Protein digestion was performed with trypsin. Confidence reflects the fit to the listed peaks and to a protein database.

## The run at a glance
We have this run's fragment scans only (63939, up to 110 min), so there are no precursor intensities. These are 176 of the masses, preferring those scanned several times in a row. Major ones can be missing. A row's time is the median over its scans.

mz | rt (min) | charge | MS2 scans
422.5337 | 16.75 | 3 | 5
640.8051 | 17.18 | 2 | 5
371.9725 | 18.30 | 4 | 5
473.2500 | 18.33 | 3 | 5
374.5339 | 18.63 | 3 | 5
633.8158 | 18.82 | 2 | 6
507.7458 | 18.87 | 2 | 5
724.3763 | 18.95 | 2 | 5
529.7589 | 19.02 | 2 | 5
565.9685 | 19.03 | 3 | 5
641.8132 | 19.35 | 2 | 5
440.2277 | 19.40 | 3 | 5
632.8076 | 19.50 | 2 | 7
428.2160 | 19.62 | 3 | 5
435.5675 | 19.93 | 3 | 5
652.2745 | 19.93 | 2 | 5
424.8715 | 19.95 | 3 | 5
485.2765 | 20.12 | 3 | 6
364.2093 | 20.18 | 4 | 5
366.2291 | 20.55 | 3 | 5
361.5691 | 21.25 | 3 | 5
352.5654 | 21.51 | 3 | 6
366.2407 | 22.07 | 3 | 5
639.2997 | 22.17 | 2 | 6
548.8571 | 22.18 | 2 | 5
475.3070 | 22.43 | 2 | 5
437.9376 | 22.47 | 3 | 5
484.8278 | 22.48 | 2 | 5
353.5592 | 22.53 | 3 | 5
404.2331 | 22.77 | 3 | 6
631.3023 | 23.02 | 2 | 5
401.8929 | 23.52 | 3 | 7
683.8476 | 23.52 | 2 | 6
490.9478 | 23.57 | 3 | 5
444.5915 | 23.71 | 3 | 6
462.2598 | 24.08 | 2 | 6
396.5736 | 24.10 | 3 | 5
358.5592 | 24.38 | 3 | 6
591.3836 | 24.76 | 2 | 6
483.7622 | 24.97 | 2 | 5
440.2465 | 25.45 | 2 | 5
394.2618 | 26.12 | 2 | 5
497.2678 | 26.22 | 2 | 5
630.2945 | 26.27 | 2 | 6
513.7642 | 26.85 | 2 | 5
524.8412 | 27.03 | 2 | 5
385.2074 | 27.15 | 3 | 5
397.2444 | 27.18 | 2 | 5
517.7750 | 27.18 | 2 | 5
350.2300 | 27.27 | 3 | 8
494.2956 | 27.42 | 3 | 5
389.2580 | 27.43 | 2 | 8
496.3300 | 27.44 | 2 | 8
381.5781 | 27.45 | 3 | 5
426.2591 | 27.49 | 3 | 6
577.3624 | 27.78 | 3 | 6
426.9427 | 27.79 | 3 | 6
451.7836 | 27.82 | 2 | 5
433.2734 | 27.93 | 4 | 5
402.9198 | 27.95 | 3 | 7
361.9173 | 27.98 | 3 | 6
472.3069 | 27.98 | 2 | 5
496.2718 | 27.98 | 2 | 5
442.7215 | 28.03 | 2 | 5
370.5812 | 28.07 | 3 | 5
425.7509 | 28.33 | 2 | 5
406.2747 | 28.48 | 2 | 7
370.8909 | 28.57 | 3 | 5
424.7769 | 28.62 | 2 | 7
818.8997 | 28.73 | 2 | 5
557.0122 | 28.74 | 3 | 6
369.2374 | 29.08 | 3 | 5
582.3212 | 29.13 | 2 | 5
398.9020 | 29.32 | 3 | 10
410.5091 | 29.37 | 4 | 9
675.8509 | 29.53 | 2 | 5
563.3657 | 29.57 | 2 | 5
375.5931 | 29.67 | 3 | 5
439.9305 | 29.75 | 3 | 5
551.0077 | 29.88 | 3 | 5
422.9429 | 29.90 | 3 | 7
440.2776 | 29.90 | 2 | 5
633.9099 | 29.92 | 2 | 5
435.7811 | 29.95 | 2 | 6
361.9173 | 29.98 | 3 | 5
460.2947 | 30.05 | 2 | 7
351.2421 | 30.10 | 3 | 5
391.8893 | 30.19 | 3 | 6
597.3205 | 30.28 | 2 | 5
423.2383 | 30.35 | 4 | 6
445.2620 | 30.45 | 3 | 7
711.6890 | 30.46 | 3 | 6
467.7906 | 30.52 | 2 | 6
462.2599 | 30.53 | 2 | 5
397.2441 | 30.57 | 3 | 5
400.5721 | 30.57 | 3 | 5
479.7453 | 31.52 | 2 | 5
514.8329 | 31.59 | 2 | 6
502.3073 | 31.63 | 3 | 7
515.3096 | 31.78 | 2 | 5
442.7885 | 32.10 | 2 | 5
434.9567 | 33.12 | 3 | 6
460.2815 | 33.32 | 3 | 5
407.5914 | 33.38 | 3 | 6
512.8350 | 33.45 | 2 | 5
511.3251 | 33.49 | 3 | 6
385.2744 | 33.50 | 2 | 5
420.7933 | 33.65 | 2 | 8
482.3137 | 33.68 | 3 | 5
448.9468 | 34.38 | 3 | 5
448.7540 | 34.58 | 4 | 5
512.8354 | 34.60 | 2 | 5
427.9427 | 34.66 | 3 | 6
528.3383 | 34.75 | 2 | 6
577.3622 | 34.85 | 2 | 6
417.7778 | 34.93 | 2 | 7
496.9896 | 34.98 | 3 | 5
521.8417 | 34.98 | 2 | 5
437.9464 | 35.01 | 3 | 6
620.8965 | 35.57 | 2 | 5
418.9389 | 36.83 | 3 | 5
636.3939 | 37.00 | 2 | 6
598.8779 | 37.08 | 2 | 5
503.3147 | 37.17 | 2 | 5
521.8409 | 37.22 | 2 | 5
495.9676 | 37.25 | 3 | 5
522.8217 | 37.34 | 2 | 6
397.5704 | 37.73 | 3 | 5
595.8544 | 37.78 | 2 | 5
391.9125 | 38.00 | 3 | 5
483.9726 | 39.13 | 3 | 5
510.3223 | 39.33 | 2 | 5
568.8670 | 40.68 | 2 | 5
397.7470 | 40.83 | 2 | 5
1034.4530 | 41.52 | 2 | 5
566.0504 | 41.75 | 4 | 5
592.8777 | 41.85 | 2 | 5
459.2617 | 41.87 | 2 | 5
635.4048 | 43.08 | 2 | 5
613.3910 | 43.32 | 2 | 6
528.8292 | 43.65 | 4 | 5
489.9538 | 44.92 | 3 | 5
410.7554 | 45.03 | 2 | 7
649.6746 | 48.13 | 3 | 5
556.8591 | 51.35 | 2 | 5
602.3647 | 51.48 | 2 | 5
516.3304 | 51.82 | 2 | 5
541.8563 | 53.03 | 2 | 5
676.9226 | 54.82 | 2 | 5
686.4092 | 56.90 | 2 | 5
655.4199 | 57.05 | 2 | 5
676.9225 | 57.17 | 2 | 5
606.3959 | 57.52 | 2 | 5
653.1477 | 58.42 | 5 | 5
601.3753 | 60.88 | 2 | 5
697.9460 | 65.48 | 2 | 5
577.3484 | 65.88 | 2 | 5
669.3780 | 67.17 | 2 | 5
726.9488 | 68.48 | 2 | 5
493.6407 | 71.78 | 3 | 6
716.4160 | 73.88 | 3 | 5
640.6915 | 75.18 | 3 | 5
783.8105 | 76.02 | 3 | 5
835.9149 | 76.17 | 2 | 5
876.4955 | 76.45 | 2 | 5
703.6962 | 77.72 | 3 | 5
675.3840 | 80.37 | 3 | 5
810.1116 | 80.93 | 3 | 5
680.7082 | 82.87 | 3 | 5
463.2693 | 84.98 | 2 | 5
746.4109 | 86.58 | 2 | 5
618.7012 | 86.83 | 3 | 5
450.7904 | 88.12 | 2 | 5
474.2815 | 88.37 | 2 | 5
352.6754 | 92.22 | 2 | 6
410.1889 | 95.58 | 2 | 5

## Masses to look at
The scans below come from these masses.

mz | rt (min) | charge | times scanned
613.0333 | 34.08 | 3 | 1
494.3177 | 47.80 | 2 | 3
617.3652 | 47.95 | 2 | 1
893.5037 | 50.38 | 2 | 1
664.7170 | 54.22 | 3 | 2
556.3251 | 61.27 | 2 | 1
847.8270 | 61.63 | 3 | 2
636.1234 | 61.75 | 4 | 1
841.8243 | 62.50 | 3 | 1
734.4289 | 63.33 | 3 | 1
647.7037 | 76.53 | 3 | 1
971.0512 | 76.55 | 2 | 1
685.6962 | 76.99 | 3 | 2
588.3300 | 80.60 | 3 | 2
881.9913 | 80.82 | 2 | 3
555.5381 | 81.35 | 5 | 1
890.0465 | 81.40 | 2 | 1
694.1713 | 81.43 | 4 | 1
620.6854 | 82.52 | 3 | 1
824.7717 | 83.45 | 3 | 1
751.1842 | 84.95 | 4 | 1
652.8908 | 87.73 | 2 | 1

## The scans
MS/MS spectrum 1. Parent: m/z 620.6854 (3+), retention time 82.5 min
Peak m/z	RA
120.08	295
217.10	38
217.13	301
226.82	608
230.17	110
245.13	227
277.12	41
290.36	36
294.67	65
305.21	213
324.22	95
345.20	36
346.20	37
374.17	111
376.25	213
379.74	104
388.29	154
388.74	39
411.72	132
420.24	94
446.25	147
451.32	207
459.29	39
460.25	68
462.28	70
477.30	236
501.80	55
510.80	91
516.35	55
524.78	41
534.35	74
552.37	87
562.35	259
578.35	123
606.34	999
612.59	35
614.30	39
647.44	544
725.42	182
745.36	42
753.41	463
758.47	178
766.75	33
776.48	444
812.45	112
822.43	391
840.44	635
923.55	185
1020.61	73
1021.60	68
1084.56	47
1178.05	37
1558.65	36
Fragment annotation:
451.32,y1 +K[TMTpro]
534.35,y2 +T[Dehydrated]
647.44,y3 +L
324.22,y3^2+
776.48,y4 +E
388.74,y4^2+
923.55,y5 +F
462.28,y5^2+
1020.61,y6 +P
510.80,y6^2+
376.25,b1 +[TMTpro]-A
477.30,b2 +T
606.34,b3 +E
753.41,b4 +F
840.44,b5 +S
1084.56,b7 +PF
516.35,y2-H2O
758.47,y4-H2O
379.74,y4-H2O^2+
501.80,y6-H2O^2+
459.29,b2-H2O
822.43,b5-H2O
578.35,a3
725.42,a4
812.45,a5
217.13,int PF-CO
245.13,int PF
277.12,int EF
374.17,int PFE
120.08,F immonium
305.21,intact tag
Rank 1: [TMTpro]-ATEFSPFELT[Dehydrated]K[TMTpro] (fairly confident)

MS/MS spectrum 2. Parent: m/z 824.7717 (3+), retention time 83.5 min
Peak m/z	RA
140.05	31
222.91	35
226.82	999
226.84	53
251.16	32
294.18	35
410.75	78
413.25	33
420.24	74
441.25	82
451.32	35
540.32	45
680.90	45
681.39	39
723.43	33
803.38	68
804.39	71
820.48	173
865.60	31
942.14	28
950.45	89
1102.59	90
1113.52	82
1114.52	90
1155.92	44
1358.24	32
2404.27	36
Fragment annotation:
451.32,y1 +K[TMTpro]
723.43,y4 +GTN
820.48,y5 +P
410.75,y5^2+
420.24,b1 +[TMTpro]-N[Deamidated]
803.38,b6
950.45,b7 +F
1113.52,b8 +Y
294.18,int PPV
441.25,int PPVF
540.32,int PPVFV
1114.52,b8 13C
Rank 1: [TMTpro]-N[Deamidated]GGGPDFYPPVFVPGTNK[TMTpro] (fairly confident)

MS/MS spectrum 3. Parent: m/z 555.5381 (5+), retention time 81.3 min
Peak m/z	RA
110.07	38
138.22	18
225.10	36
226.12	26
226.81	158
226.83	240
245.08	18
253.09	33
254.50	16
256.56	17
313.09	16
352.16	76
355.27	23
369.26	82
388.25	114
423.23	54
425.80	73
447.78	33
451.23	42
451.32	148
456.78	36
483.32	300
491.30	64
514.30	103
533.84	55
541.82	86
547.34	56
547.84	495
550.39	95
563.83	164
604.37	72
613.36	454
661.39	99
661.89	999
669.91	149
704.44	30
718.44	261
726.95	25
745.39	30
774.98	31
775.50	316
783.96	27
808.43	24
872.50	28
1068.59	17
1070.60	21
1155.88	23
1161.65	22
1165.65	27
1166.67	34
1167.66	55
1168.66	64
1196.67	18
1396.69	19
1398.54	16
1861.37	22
Fragment annotation:
451.32,y1 +K[TMTpro]
550.39,y2 +V
775.50,y4 +PQ
388.25,y4^2+
456.78,y5^2+ +H
514.30,y6^2+ +D
563.83,y7^2+ +V
613.36,y8^2+ +V
669.91,y9^2+ +I
783.96,y11^2+ +DL
369.26,b1^2+ +[TMTpro]-K[TMTpro]
425.80,b2^2+ +L
483.32,b3^2+ +D
547.84,b4^2+ +E
604.37,b5^2+ +L
661.89,b6^2+ +D
718.44,b7^2+ +L
774.98,b8^2+ +I
661.39,y9-NH3^2+
225.10,int DH-CO
226.12,int PQ
245.08,int DE
253.09,int DH
352.16,int VDH
451.23,int VVDH
110.07,H immonium
Rank 1: [TMTpro]-K[TMTpro]LDELDLIVVDHPQVK[TMTpro] (confident)

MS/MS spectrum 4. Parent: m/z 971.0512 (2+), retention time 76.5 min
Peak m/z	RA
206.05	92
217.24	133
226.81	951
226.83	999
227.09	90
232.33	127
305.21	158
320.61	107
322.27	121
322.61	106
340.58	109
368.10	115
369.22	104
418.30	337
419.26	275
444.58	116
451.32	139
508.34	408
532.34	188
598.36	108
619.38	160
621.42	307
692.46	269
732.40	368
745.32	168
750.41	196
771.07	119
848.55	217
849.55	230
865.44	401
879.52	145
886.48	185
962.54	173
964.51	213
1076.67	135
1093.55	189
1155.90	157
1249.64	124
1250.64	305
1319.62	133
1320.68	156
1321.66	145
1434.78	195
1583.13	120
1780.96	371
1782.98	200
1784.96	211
Fragment annotation:
451.32,y1 +K[TMTpro]
508.34,y2 +G
621.42,y3 +L
692.46,y4 +A
848.55,y6 +GV
1076.67,y8 +VE
418.30,b1 +[TMTpro]-L
532.34,b2 +N
619.38,b3 +S
750.41,b4 +M
865.44,b5 +D
964.51,b6 +V
1093.55,b7 +E
1249.64,b9 +GV
1320.68,b10 +A
732.40,b4-H2O
962.54,prec-NH3^2+
305.21,intact tag
849.55,y6 13C
Rank 1: [TMTpro]-LNSMDVEGVALGK[TMTpro] (confident)

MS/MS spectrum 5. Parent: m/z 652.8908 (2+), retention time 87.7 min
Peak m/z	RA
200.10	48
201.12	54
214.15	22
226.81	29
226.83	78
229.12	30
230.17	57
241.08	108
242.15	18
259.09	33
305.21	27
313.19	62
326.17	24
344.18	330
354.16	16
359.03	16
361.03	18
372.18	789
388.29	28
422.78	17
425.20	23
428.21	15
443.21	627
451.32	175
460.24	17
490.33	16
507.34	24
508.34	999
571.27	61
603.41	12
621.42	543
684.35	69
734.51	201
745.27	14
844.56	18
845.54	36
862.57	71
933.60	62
Fragment annotation:
451.32,y1 +K[TMTpro]
508.34,y2 +G
621.42,y3 +L
734.51,y4 +L
862.57,y5 +Q
933.60,y6 +A
259.09,b2 +[Acetyl]-TD
372.18,b3 +I
443.21,b4 +A
571.27,b5 +Q
684.35,b6 +L
490.33,y2-H2O
603.41,y3-H2O
845.54,y5-NH3
241.08,b2-H2O
354.16,b3-H2O
425.20,b4-H2O
344.18,a3
200.10,int AQ
201.12,int DI-CO
214.15,int QL-CO
229.12,int DI
242.15,int QL
313.19,int IAQ
428.21,int DIAQ
305.21,intact tag
Rank 1: [Acetyl]-TDIAQLLGK[TMTpro] (confident)

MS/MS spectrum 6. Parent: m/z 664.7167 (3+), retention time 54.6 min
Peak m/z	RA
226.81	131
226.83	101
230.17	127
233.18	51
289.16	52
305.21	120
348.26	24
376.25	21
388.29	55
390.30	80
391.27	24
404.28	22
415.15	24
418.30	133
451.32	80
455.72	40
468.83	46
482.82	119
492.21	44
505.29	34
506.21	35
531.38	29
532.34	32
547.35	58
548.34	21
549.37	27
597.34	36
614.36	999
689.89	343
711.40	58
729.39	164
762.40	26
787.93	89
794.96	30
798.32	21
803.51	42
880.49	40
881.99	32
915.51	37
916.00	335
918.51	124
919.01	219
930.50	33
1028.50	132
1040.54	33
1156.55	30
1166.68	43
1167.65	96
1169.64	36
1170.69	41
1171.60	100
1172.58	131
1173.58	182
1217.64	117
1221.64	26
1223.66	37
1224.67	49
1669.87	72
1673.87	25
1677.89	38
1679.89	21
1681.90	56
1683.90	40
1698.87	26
Fragment annotation:
614.36,y6
729.39,y7 +D
1028.50,y10 +PSD
787.93,y12^2+ +NK[TMTpro]
418.30,b1 +[TMTpro]-I
532.34,b2 +N
482.82,b3^2+ +K[TMTpro]
689.89,b7^2+
794.96,b9^2+ +PL
597.34,y6-NH3
390.30,a1
415.15,int PSDD
305.21,intact tag
Rank 1: [TMTpro]-INK[TMTpro]PSDDPLASAR (confident)

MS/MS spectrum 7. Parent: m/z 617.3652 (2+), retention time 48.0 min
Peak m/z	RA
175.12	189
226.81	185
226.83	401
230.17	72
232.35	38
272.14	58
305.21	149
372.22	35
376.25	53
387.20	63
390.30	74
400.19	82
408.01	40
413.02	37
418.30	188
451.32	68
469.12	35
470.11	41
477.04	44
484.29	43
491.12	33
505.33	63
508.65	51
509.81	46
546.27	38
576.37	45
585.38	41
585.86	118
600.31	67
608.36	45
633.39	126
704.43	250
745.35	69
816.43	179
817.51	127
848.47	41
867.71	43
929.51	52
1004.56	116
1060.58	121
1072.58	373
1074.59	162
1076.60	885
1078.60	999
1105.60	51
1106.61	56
Fragment annotation:
175.12,y1 +R
816.43,y8
418.30,b1 +[TMTpro]-L
505.33,b2 +S
576.37,b3 +A
633.39,b4 +G
704.43,b5 +A
817.51,b6 +L
400.19,y3-NH3
390.30,a1
608.36,prec-H2O^2+
305.21,intact tag
Rank 1: [TMTpro]-LSAGALNQR (confident)

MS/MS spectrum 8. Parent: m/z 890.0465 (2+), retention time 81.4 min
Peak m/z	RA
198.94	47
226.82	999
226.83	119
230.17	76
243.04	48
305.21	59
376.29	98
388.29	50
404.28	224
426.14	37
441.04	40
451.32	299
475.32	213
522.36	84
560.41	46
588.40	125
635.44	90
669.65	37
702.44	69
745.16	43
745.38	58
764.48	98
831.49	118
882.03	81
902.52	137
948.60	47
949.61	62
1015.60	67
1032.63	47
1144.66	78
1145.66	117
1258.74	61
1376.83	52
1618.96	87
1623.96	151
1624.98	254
Fragment annotation:
451.32,y1 +K[TMTpro]
522.36,y2 +A
635.44,y3 +L
764.48,y4 +E
948.60,y6 +AI
404.28,b1 +[TMTpro]-V
475.32,b2 +A
588.40,b3 +I
702.44,b4 +N
831.49,b5 +E
902.52,b6 +A
1015.60,b7 +I
1144.66,b8 +E
376.29,a1
560.41,a3
305.21,intact tag
Rank 1: [TMTpro]-VAINEAIELAK[TMTpro] (confident)

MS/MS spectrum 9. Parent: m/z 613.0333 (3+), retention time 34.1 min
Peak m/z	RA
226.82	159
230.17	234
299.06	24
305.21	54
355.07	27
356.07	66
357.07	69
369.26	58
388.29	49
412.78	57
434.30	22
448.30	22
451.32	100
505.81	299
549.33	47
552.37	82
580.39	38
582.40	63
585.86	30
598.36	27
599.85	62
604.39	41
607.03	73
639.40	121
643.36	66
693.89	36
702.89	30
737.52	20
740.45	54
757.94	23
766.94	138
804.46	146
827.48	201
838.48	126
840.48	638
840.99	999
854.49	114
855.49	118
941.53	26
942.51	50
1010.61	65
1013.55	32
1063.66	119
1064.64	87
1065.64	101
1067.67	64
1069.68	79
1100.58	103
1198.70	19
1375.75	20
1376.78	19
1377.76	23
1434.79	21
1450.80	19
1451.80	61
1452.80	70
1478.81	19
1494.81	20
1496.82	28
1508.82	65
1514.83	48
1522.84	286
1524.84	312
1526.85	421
Fragment annotation:
451.32,y1 +K[TMTpro]
552.37,y2 +T
639.40,y3 +S
740.45,y4 +T
827.48,y5 +S
942.51,y6 +D
1013.55,y7 +A
1100.58,y8 +S
737.52,b1 +[TMTpro]-K[TMTpro]
369.26,b1^2+
412.78,b2^2+ +S
448.30,b3^2+ +A
1010.61,b4 +D
505.81,b4^2+
549.33,b5^2+ +S
1198.70,b6 +T
599.85,b6^2+
643.36,b7^2+ +S
693.89,b8^2+ +T
607.03,prec-H2O^3+
305.21,intact tag
Rank 1: [TMTpro]-K[TMTpro]SADSTSTK[TMTpro] (confident)

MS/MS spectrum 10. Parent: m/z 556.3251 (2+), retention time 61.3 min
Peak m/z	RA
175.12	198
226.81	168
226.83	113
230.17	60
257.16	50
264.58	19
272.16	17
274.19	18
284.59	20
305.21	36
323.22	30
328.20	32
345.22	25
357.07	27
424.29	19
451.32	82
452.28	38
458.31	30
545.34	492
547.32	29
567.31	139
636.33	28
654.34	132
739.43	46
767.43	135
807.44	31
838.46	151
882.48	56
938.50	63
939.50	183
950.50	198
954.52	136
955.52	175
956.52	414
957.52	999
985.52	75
Fragment annotation:
175.12,y1 +R
274.19,y2 +V
345.22,y3 +A
458.31,y4 +L
545.34,y5 +S
452.28,b1 +[TMTpro]-F
567.31,b2 +D
654.34,b3 +S
767.43,b4 +L
838.46,b5 +A
257.16,y2-NH3
328.20,y3-NH3
636.33,b3-H2O
424.29,a1
739.43,a4
547.32,prec-H2O^2+
272.16,int SLA
305.21,intact tag
Rank 1: [TMTpro]-FDSLAVR (confident)

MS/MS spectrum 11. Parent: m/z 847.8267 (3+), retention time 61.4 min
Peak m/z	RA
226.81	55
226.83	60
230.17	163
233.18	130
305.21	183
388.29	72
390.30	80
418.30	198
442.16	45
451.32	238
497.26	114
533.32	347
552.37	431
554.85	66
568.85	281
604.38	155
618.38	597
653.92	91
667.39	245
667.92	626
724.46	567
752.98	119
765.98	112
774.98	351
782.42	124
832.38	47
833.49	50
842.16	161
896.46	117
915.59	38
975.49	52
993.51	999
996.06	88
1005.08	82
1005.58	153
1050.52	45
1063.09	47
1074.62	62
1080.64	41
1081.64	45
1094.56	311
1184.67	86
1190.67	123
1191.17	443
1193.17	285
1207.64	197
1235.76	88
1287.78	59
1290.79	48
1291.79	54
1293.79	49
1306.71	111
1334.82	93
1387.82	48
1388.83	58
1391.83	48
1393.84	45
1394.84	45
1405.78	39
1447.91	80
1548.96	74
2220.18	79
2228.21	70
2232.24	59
Fragment annotation:
451.32,y1 +K[TMTpro]
552.37,y2 +T
667.39,y3 +D
782.42,y4 +D
896.46,y5 +N
993.51,y6 +P
497.26,y6^2+
1094.56,y7 +T
1207.64,y8 +L
1306.71,y9 +V
1405.78,y10 +V
1005.08,y13^2+ +GNK[TMTpro]
418.30,b1 +[TMTpro]-I
533.32,b2 +D
568.85,b5^2+ +GNK[TMTpro]
1235.76,b6 +V
618.38,b6^2+
1334.82,b7 +V
667.92,b7^2+
1447.91,b8 +L
724.46,b8^2+
1548.96,b9 +T
774.98,b9^2+
765.98,b9-H2O^2+
390.30,a1
842.16,prec-NH3^3+
442.16,int PNDD
305.21,intact tag
1005.58,y13^2+ 13C
Rank 1: [TMTpro]-IDGNK[TMTpro]VVLTPNDDTK[TMTpro] (confident)

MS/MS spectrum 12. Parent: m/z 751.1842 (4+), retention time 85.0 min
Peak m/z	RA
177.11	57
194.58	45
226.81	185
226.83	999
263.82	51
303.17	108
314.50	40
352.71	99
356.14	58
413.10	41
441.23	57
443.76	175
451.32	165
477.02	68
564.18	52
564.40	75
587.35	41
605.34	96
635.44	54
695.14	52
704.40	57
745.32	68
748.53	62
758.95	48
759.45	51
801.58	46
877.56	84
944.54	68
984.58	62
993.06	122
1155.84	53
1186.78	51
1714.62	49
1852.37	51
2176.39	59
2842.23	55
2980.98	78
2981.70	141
Fragment annotation:
587.35,y5
758.95,y11^2+
944.54,y14^2+ +EEL
993.06,y15^2+ +P
605.34,b2 +[TMTpro]-YH
303.17,b2^2+
704.40,b3 +V
352.71,b3^2+
443.76,b5-H2O^2+
356.14,int PEE
441.23,int TLPE
759.45,y11^2+ 13C
Rank 1: [TMTpro]-YHVVTLPEELPLK[TMTpro]EASELVAR (fairly confident)

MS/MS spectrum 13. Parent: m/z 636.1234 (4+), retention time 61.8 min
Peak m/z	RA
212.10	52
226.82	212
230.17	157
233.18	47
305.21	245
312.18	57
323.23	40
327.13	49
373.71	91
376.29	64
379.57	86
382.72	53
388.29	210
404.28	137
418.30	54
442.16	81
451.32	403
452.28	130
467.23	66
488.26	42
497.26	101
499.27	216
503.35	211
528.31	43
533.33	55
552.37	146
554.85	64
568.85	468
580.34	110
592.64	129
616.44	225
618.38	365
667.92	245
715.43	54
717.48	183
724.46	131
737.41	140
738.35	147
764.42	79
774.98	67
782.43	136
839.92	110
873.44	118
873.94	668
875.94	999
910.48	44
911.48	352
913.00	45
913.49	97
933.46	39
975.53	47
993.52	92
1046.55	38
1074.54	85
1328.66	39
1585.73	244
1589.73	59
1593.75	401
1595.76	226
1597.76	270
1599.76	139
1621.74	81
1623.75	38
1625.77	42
The same neutral mass as scan 11, at another charge and at about the same time. The peaks in common include that scan's b7^2+, b8^2+, b9^2+, y1, y2, y4, y6 and y6^2+.
Fragment annotation:
451.32,y1 +K[TMTpro]
552.37,y2 +T
782.43,y4 +DD
993.52,y6 +PN
497.26,y6^2+
418.30,b1 +[TMTpro]-I
533.33,b2 +D
568.85,b5^2+ +GNK[TMTpro]
618.38,b6^2+ +V
667.92,b7^2+ +V
724.46,b8^2+ +L
774.98,b9^2+ +T
488.26,y6-H2O^2+
327.13,int PND
442.16,int PNDD
305.21,intact tag
Rank 1: [TMTpro]-IDGNK[TMTpro]VVLTPNDDTK[TMTpro] (confident)

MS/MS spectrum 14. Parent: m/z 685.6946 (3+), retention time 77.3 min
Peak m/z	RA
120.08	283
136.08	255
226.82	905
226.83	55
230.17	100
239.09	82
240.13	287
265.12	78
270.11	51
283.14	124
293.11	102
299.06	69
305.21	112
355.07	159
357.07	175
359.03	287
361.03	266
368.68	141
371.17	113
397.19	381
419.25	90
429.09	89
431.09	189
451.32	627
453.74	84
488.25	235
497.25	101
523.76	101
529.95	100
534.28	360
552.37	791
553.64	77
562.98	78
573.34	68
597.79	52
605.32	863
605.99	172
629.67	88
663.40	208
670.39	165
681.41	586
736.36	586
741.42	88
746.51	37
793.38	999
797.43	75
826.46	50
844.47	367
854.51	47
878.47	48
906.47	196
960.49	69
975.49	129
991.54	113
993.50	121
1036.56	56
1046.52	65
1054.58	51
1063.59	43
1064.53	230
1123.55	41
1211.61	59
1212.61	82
Fragment annotation:
451.32,y1 +K[TMTpro]
552.37,y2 +T
681.41,y3 +E
844.47,y4 +Y
991.54,y5 +F
419.25,b2 +[TMTpro]-GG
534.28,b3 +N[Deamidated]
605.32,b4 +A
736.36,b5 +M
793.38,b6 +G
906.47,b7 +L
993.50,b8 +S
1064.53,b9 +A
1211.61,b10 +F
663.40,y3-H2O
826.46,y4-H2O
975.49,b8-H2O
1046.52,b9-H2O
878.47,a7
265.12,int YE-CO
293.11,int YE
120.08,F immonium
136.08,Y immonium
305.21,intact tag
1212.61,b10 13C
Rank 1: [TMTpro]-GGN[Deamidated]AMGLSAFYETK[TMTpro] (confident)

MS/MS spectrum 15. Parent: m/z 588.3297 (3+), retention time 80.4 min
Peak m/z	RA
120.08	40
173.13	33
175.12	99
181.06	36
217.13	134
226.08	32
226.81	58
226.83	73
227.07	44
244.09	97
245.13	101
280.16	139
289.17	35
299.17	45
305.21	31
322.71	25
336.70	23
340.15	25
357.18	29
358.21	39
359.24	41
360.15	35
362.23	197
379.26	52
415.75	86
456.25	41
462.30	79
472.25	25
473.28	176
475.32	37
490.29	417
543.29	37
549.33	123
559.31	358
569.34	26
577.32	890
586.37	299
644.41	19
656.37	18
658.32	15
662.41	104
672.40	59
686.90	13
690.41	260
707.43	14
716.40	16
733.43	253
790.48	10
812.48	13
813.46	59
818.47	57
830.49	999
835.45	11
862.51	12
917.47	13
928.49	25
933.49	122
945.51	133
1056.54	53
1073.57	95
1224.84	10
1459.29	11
Fragment annotation:
175.12,y1 +R
359.24,y3 +AL
473.28,y4 +N
586.37,y5 +L
733.43,y6 +F
830.49,y7 +P
415.75,y7^2+
945.51,y8 +D
1073.57,y9 +Q
362.23,b1 +[TMTpro]-G
490.29,b2 +Q
577.32,b3 +S
690.41,b4 +L
818.47,b5 +Q
933.49,b6 +D
456.25,y4-NH3
569.34,y5-NH3
716.40,y6-NH3
813.46,y7-NH3
928.49,y8-NH3
1056.54,y9-NH3
559.31,b3-H2O
672.40,b4-H2O
462.30,a2
549.33,a3
662.41,a4
217.13,int PF-CO
244.09,int QD
245.13,int PF
299.17,int LNA
357.18,int LQD
358.21,int PFL
360.15,int DPF
472.25,int PFLN
543.29,int PFLNA
656.37,int PFLNAL
120.08,F immonium
305.21,intact tag
Rank 1: [TMTpro]-GQSLQDPFLNALR (confident)

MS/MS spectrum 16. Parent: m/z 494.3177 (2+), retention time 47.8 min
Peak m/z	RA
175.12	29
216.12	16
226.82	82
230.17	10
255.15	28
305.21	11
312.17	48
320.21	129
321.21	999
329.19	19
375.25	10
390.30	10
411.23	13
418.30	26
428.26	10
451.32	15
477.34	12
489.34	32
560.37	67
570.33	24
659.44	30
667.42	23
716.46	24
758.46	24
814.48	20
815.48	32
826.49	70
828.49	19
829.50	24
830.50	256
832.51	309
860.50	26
Fragment annotation:
175.12,y1 +R
329.19,y3 +GP
428.26,y4 +V
570.33,y6 +AA
418.30,b1 +[TMTpro]-L
489.34,b2 +A
560.37,b3 +A
659.44,b4 +V
716.46,b5 +G
255.15,y2-NH3
312.17,y3-NH3
411.23,y4-NH3
390.30,a1
305.21,intact tag
Rank 1: [TMTpro]-LAAVGPR (fairly confident)

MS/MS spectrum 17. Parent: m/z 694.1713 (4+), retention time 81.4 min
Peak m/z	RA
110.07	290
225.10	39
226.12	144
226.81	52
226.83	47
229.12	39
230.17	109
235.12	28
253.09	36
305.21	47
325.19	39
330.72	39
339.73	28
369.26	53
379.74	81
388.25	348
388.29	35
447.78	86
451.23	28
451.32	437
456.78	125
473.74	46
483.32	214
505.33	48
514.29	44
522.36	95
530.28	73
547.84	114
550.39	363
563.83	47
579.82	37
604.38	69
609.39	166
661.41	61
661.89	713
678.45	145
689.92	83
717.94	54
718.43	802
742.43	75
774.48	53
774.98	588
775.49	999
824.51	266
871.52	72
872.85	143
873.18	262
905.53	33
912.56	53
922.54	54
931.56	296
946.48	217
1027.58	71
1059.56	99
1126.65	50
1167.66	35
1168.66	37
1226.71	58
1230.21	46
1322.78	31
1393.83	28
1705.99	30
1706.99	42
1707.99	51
The same neutral mass as scan 3, at another charge and at about the same time. Recurring here: that scan's b8^2+, y1, y2, y4, y4^2+, y5^2+, y6^2+ and y7^2+.
Fragment annotation:
451.32,y1 +K[TMTpro]
550.39,y2 +V
678.45,y3 +Q
339.73,y3^2+
775.49,y4 +P
388.25,y4^2+
912.56,y5 +H
456.78,y5^2+
1027.58,y6 +D
514.29,y6^2+
1126.65,y7 +V
563.83,y7^2+
369.26,b1^2+ +[TMTpro]-K[TMTpro]
483.32,b3^2+ +LD
547.84,b4^2+ +E
604.38,b5^2+ +L
1322.78,b6 +D
661.89,b6^2+
718.43,b7^2+ +L
774.98,b8^2+ +I
824.51,b9^2+ +V
931.56,b11^2+ +VD
661.41,y3-NH3
379.74,y4-NH3^2+
717.94,y10-NH3^2+
689.92,prec-NH3^4+
225.10,int DH-CO
226.12,int PQ
229.12,int LD
235.12,int HP
253.09,int DH
325.19,int PQV
451.23,int VVDH
110.07,H immonium
305.21,intact tag
Rank 1: [TMTpro]-K[TMTpro]LDELDLIVVDHPQVK[TMTpro] (confident)

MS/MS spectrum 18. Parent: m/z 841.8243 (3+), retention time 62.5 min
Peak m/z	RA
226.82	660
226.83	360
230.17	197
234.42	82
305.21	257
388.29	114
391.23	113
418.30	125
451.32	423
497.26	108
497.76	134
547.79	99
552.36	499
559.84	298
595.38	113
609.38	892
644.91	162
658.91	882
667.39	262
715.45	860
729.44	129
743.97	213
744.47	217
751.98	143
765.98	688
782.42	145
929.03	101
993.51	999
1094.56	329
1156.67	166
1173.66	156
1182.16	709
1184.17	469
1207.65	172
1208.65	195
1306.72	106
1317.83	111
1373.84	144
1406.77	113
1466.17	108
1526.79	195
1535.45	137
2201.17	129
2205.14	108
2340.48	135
Compared with scan 11, this peptide measures about 18.01 Da lighter. Shared peaks include scan 11's y2, y3, y4, y6, y6^2+, y7, y8 and y9. Moved by the same mass, divided by the ion's charge: that scan's b5^2+ to 559.84, b6^2+ to 609.38, b7^2+ to 658.91, b8^2+ to 715.45, b9^2+ to 765.98.
Fragment annotation:
451.32,y1 +K[TMTpro]
552.36,y2 +T
667.39,y3 +D
782.42,y4 +D
993.51,y6 +PN
497.26,y6^2+
1094.56,y7 +T
547.79,y7^2+
1207.65,y8 +L
1306.72,y9 +V
418.30,b1 +[TMTpro]-I
559.84,b5^2+
609.38,b6^2+ +V
658.91,b7^2+ +V
715.45,b8^2+ +L
765.98,b9^2+ +T
929.03,b12^2+ +PND
305.21,intact tag
497.76,y6^2+ 13C
1208.65,y8 13C
Rank 1: [TMTpro]-ID[Dehydrated]GNK[TMTpro]VVLTPNDDTK[TMTpro] (fairly confident)

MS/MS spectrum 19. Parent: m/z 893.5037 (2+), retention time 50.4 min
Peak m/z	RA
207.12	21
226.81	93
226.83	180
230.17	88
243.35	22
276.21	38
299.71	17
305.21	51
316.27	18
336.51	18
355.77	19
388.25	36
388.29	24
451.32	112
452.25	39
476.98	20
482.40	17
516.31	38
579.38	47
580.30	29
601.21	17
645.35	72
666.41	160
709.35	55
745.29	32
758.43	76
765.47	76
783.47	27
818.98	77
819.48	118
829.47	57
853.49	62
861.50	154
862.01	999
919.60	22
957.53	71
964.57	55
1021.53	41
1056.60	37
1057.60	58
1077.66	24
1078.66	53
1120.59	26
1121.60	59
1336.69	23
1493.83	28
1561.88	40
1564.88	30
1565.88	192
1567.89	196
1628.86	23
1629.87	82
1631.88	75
Fragment annotation:
451.32,y1 +K[TMTpro]
579.38,y2 +Q
666.41,y3 +S
765.47,y4 +V
964.57,y6 +AQ
1077.66,y7 +L
452.25,b1 +[TMTpro]-M[Oxidation]
580.30,b2 +Q
709.35,b3 +E
1021.53,b6 +LAQ
1120.59,b7 +V
516.31,b2-CH4SO
645.35,b3-CH4SO
758.43,b4-CH4SO
829.47,b5-CH4SO
957.53,b6-CH4SO
1056.60,b7-CH4SO
861.50,prec-CH4SO^2+
305.21,intact tag
Rank 1: [TMTpro]-M[Oxidation]QELAQVSQK[TMTpro] (confident)

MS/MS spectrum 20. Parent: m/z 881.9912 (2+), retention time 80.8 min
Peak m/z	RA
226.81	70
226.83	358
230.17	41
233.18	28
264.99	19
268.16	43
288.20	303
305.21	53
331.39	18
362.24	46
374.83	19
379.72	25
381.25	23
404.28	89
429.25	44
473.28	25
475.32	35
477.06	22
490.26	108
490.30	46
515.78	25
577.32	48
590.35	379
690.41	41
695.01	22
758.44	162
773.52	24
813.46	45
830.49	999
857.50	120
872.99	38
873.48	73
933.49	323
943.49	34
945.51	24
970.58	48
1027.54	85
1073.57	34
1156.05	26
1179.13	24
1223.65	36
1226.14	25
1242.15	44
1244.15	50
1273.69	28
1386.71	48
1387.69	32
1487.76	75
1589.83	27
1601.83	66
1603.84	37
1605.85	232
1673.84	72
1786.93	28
The same neutral mass as scan 15, at another charge and at about the same time. Shared peaks include that scan's b2, b3, b4, b6, y4, y7, y8 and y9.
Fragment annotation:
288.20,y2 +LR
473.28,y4 +NA
830.49,y7 +PFL
945.51,y8 +D
1073.57,y9 +Q
1273.69,y11 +SL
362.24,b1 +[TMTpro]-G
490.30,b2 +Q
577.32,b3 +S
690.41,b4 +L
933.49,b6 +QD
813.46,y7-NH3
872.99,prec-H2O^2+
873.48,prec-NH3^2+
305.21,intact tag
Rank 1: [TMTpro]-GQSLQDPFLNALR (confident)

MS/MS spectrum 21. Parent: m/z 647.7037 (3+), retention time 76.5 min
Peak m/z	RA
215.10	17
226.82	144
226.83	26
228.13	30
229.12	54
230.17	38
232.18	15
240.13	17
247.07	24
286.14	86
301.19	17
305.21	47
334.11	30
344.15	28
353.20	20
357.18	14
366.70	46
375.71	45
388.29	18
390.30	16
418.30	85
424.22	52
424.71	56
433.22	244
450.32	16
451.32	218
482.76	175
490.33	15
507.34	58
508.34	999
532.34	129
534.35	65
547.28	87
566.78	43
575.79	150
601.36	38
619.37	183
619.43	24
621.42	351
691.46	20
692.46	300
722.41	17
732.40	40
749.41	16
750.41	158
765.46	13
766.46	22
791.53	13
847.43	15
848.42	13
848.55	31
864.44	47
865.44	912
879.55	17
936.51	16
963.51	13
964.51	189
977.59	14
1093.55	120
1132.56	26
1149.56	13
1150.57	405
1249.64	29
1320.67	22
Same neutral mass as scan 4, in a different charge state and at about the same time. The peaks in common include that scan's b7, b9, b10, y1, y2, y3, y4 and y6.
Fragment annotation:
451.32,y1 +K[TMTpro]
508.34,y2 +G
621.42,y3 +L
692.46,y4 +A
791.53,y5 +V
848.55,y6 +G
977.59,y7 +E
418.30,b1 +[TMTpro]-L
532.34,b2 +N
619.37,b3 +S
750.41,b4 +M
865.44,b5 +D
964.51,b6 +V
1093.55,b7 +E
1150.57,b8 +G
1249.64,b9 +V
1320.67,b10 +A
490.33,y2-H2O
601.36,b3-H2O
732.40,b4-H2O
847.43,b5-H2O
848.42,b5-NH3
1132.56,b8-H2O
390.30,a1
936.51,a6
215.10,int DV
228.13,int GVA
229.12,int VE
247.07,int MD
286.14,int VEG
334.11,int SMD
344.15,int DVE
357.18,int EGVA
305.21,intact tag
Rank 1: [TMTpro]-LNSMDVEGVALGK[TMTpro] (confident)

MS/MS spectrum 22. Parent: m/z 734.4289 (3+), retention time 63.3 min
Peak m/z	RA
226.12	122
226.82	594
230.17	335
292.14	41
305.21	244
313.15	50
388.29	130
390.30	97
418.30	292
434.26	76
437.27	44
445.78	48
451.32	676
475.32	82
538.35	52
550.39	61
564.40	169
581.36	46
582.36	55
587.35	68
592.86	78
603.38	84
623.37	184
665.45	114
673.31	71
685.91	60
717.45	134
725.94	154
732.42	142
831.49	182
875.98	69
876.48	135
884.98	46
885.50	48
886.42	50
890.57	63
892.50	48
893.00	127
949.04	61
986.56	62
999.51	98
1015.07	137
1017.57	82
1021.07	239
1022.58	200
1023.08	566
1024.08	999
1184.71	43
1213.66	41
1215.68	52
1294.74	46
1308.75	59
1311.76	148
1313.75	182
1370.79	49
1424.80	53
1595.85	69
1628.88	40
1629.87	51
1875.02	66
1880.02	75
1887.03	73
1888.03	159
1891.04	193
Fragment annotation:
451.32,y1 +K[TMTpro]
623.37,y3 +GD
1184.71,y5 +K[TMTpro]E
592.86,y5^2+
1370.79,y6 +W
685.91,y6^2+
892.50,y10^2+
418.30,b1 +[TMTpro]-L
475.32,b2 +G
603.38,b3 +Q
732.42,b4 +E
831.49,b5 +V
1017.57,b6 +W
875.98,b10^2+
390.30,a1
305.21,intact tag
876.48,b10^2+ 13C
Rank 1: [TMTpro]-LGQEVWK[TMTpro]EGDK[TMTpro] (confident)

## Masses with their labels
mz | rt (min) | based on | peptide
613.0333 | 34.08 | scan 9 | [TMTpro]-K[TMTpro]SADSTSTK[TMTpro]
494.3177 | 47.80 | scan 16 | [TMTpro]-LAAVGPR
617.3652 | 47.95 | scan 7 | [TMTpro]-LSAGALNQR
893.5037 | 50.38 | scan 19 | [TMTpro]-M[Oxidation]QELAQVSQK[TMTpro]
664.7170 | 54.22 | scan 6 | [TMTpro]-INK[TMTpro]PSDDPLASAR
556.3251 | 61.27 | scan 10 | [TMTpro]-FDSLAVR
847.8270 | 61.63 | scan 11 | [TMTpro]-IDGNK[TMTpro]VVLTPNDDTK[TMTpro]
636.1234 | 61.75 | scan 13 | [TMTpro]-IDGNK[TMTpro]VVLTPNDDTK[TMTpro]
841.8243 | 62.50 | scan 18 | [TMTpro]-ID[Dehydrated]GNK[TMTpro]VVLTPNDDTK[TMTpro]
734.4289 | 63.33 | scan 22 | [TMTpro]-LGQEVWK[TMTpro]EGDK[TMTpro]
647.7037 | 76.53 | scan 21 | [TMTpro]-LNSMDVEGVALGK[TMTpro]
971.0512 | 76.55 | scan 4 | [TMTpro]-LNSMDVEGVALGK[TMTpro]
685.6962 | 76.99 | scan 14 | [TMTpro]-GGN[Deamidated]AMGLSAFYETK[TMTpro]
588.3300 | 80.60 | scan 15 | [TMTpro]-GQSLQDPFLNALR
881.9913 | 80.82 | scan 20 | [TMTpro]-GQSLQDPFLNALR
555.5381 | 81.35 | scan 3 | [TMTpro]-K[TMTpro]LDELDLIVVDHPQVK[TMTpro]
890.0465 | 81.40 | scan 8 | [TMTpro]-VAINEAIELAK[TMTpro]
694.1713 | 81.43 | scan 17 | [TMTpro]-K[TMTpro]LDELDLIVVDHPQVK[TMTpro]
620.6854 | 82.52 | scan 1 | [TMTpro]-ATEFSPFELT[Dehydrated]K[TMTpro]
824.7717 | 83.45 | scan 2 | [TMTpro]-N[Deamidated]GGGPDFYPPVFVPGTNK[TMTpro]
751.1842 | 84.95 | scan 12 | [TMTpro]-YHVVTLPEELPLK[TMTpro]EASELVAR
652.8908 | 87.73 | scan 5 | [Acetyl]-TDIAQLLGK[TMTpro]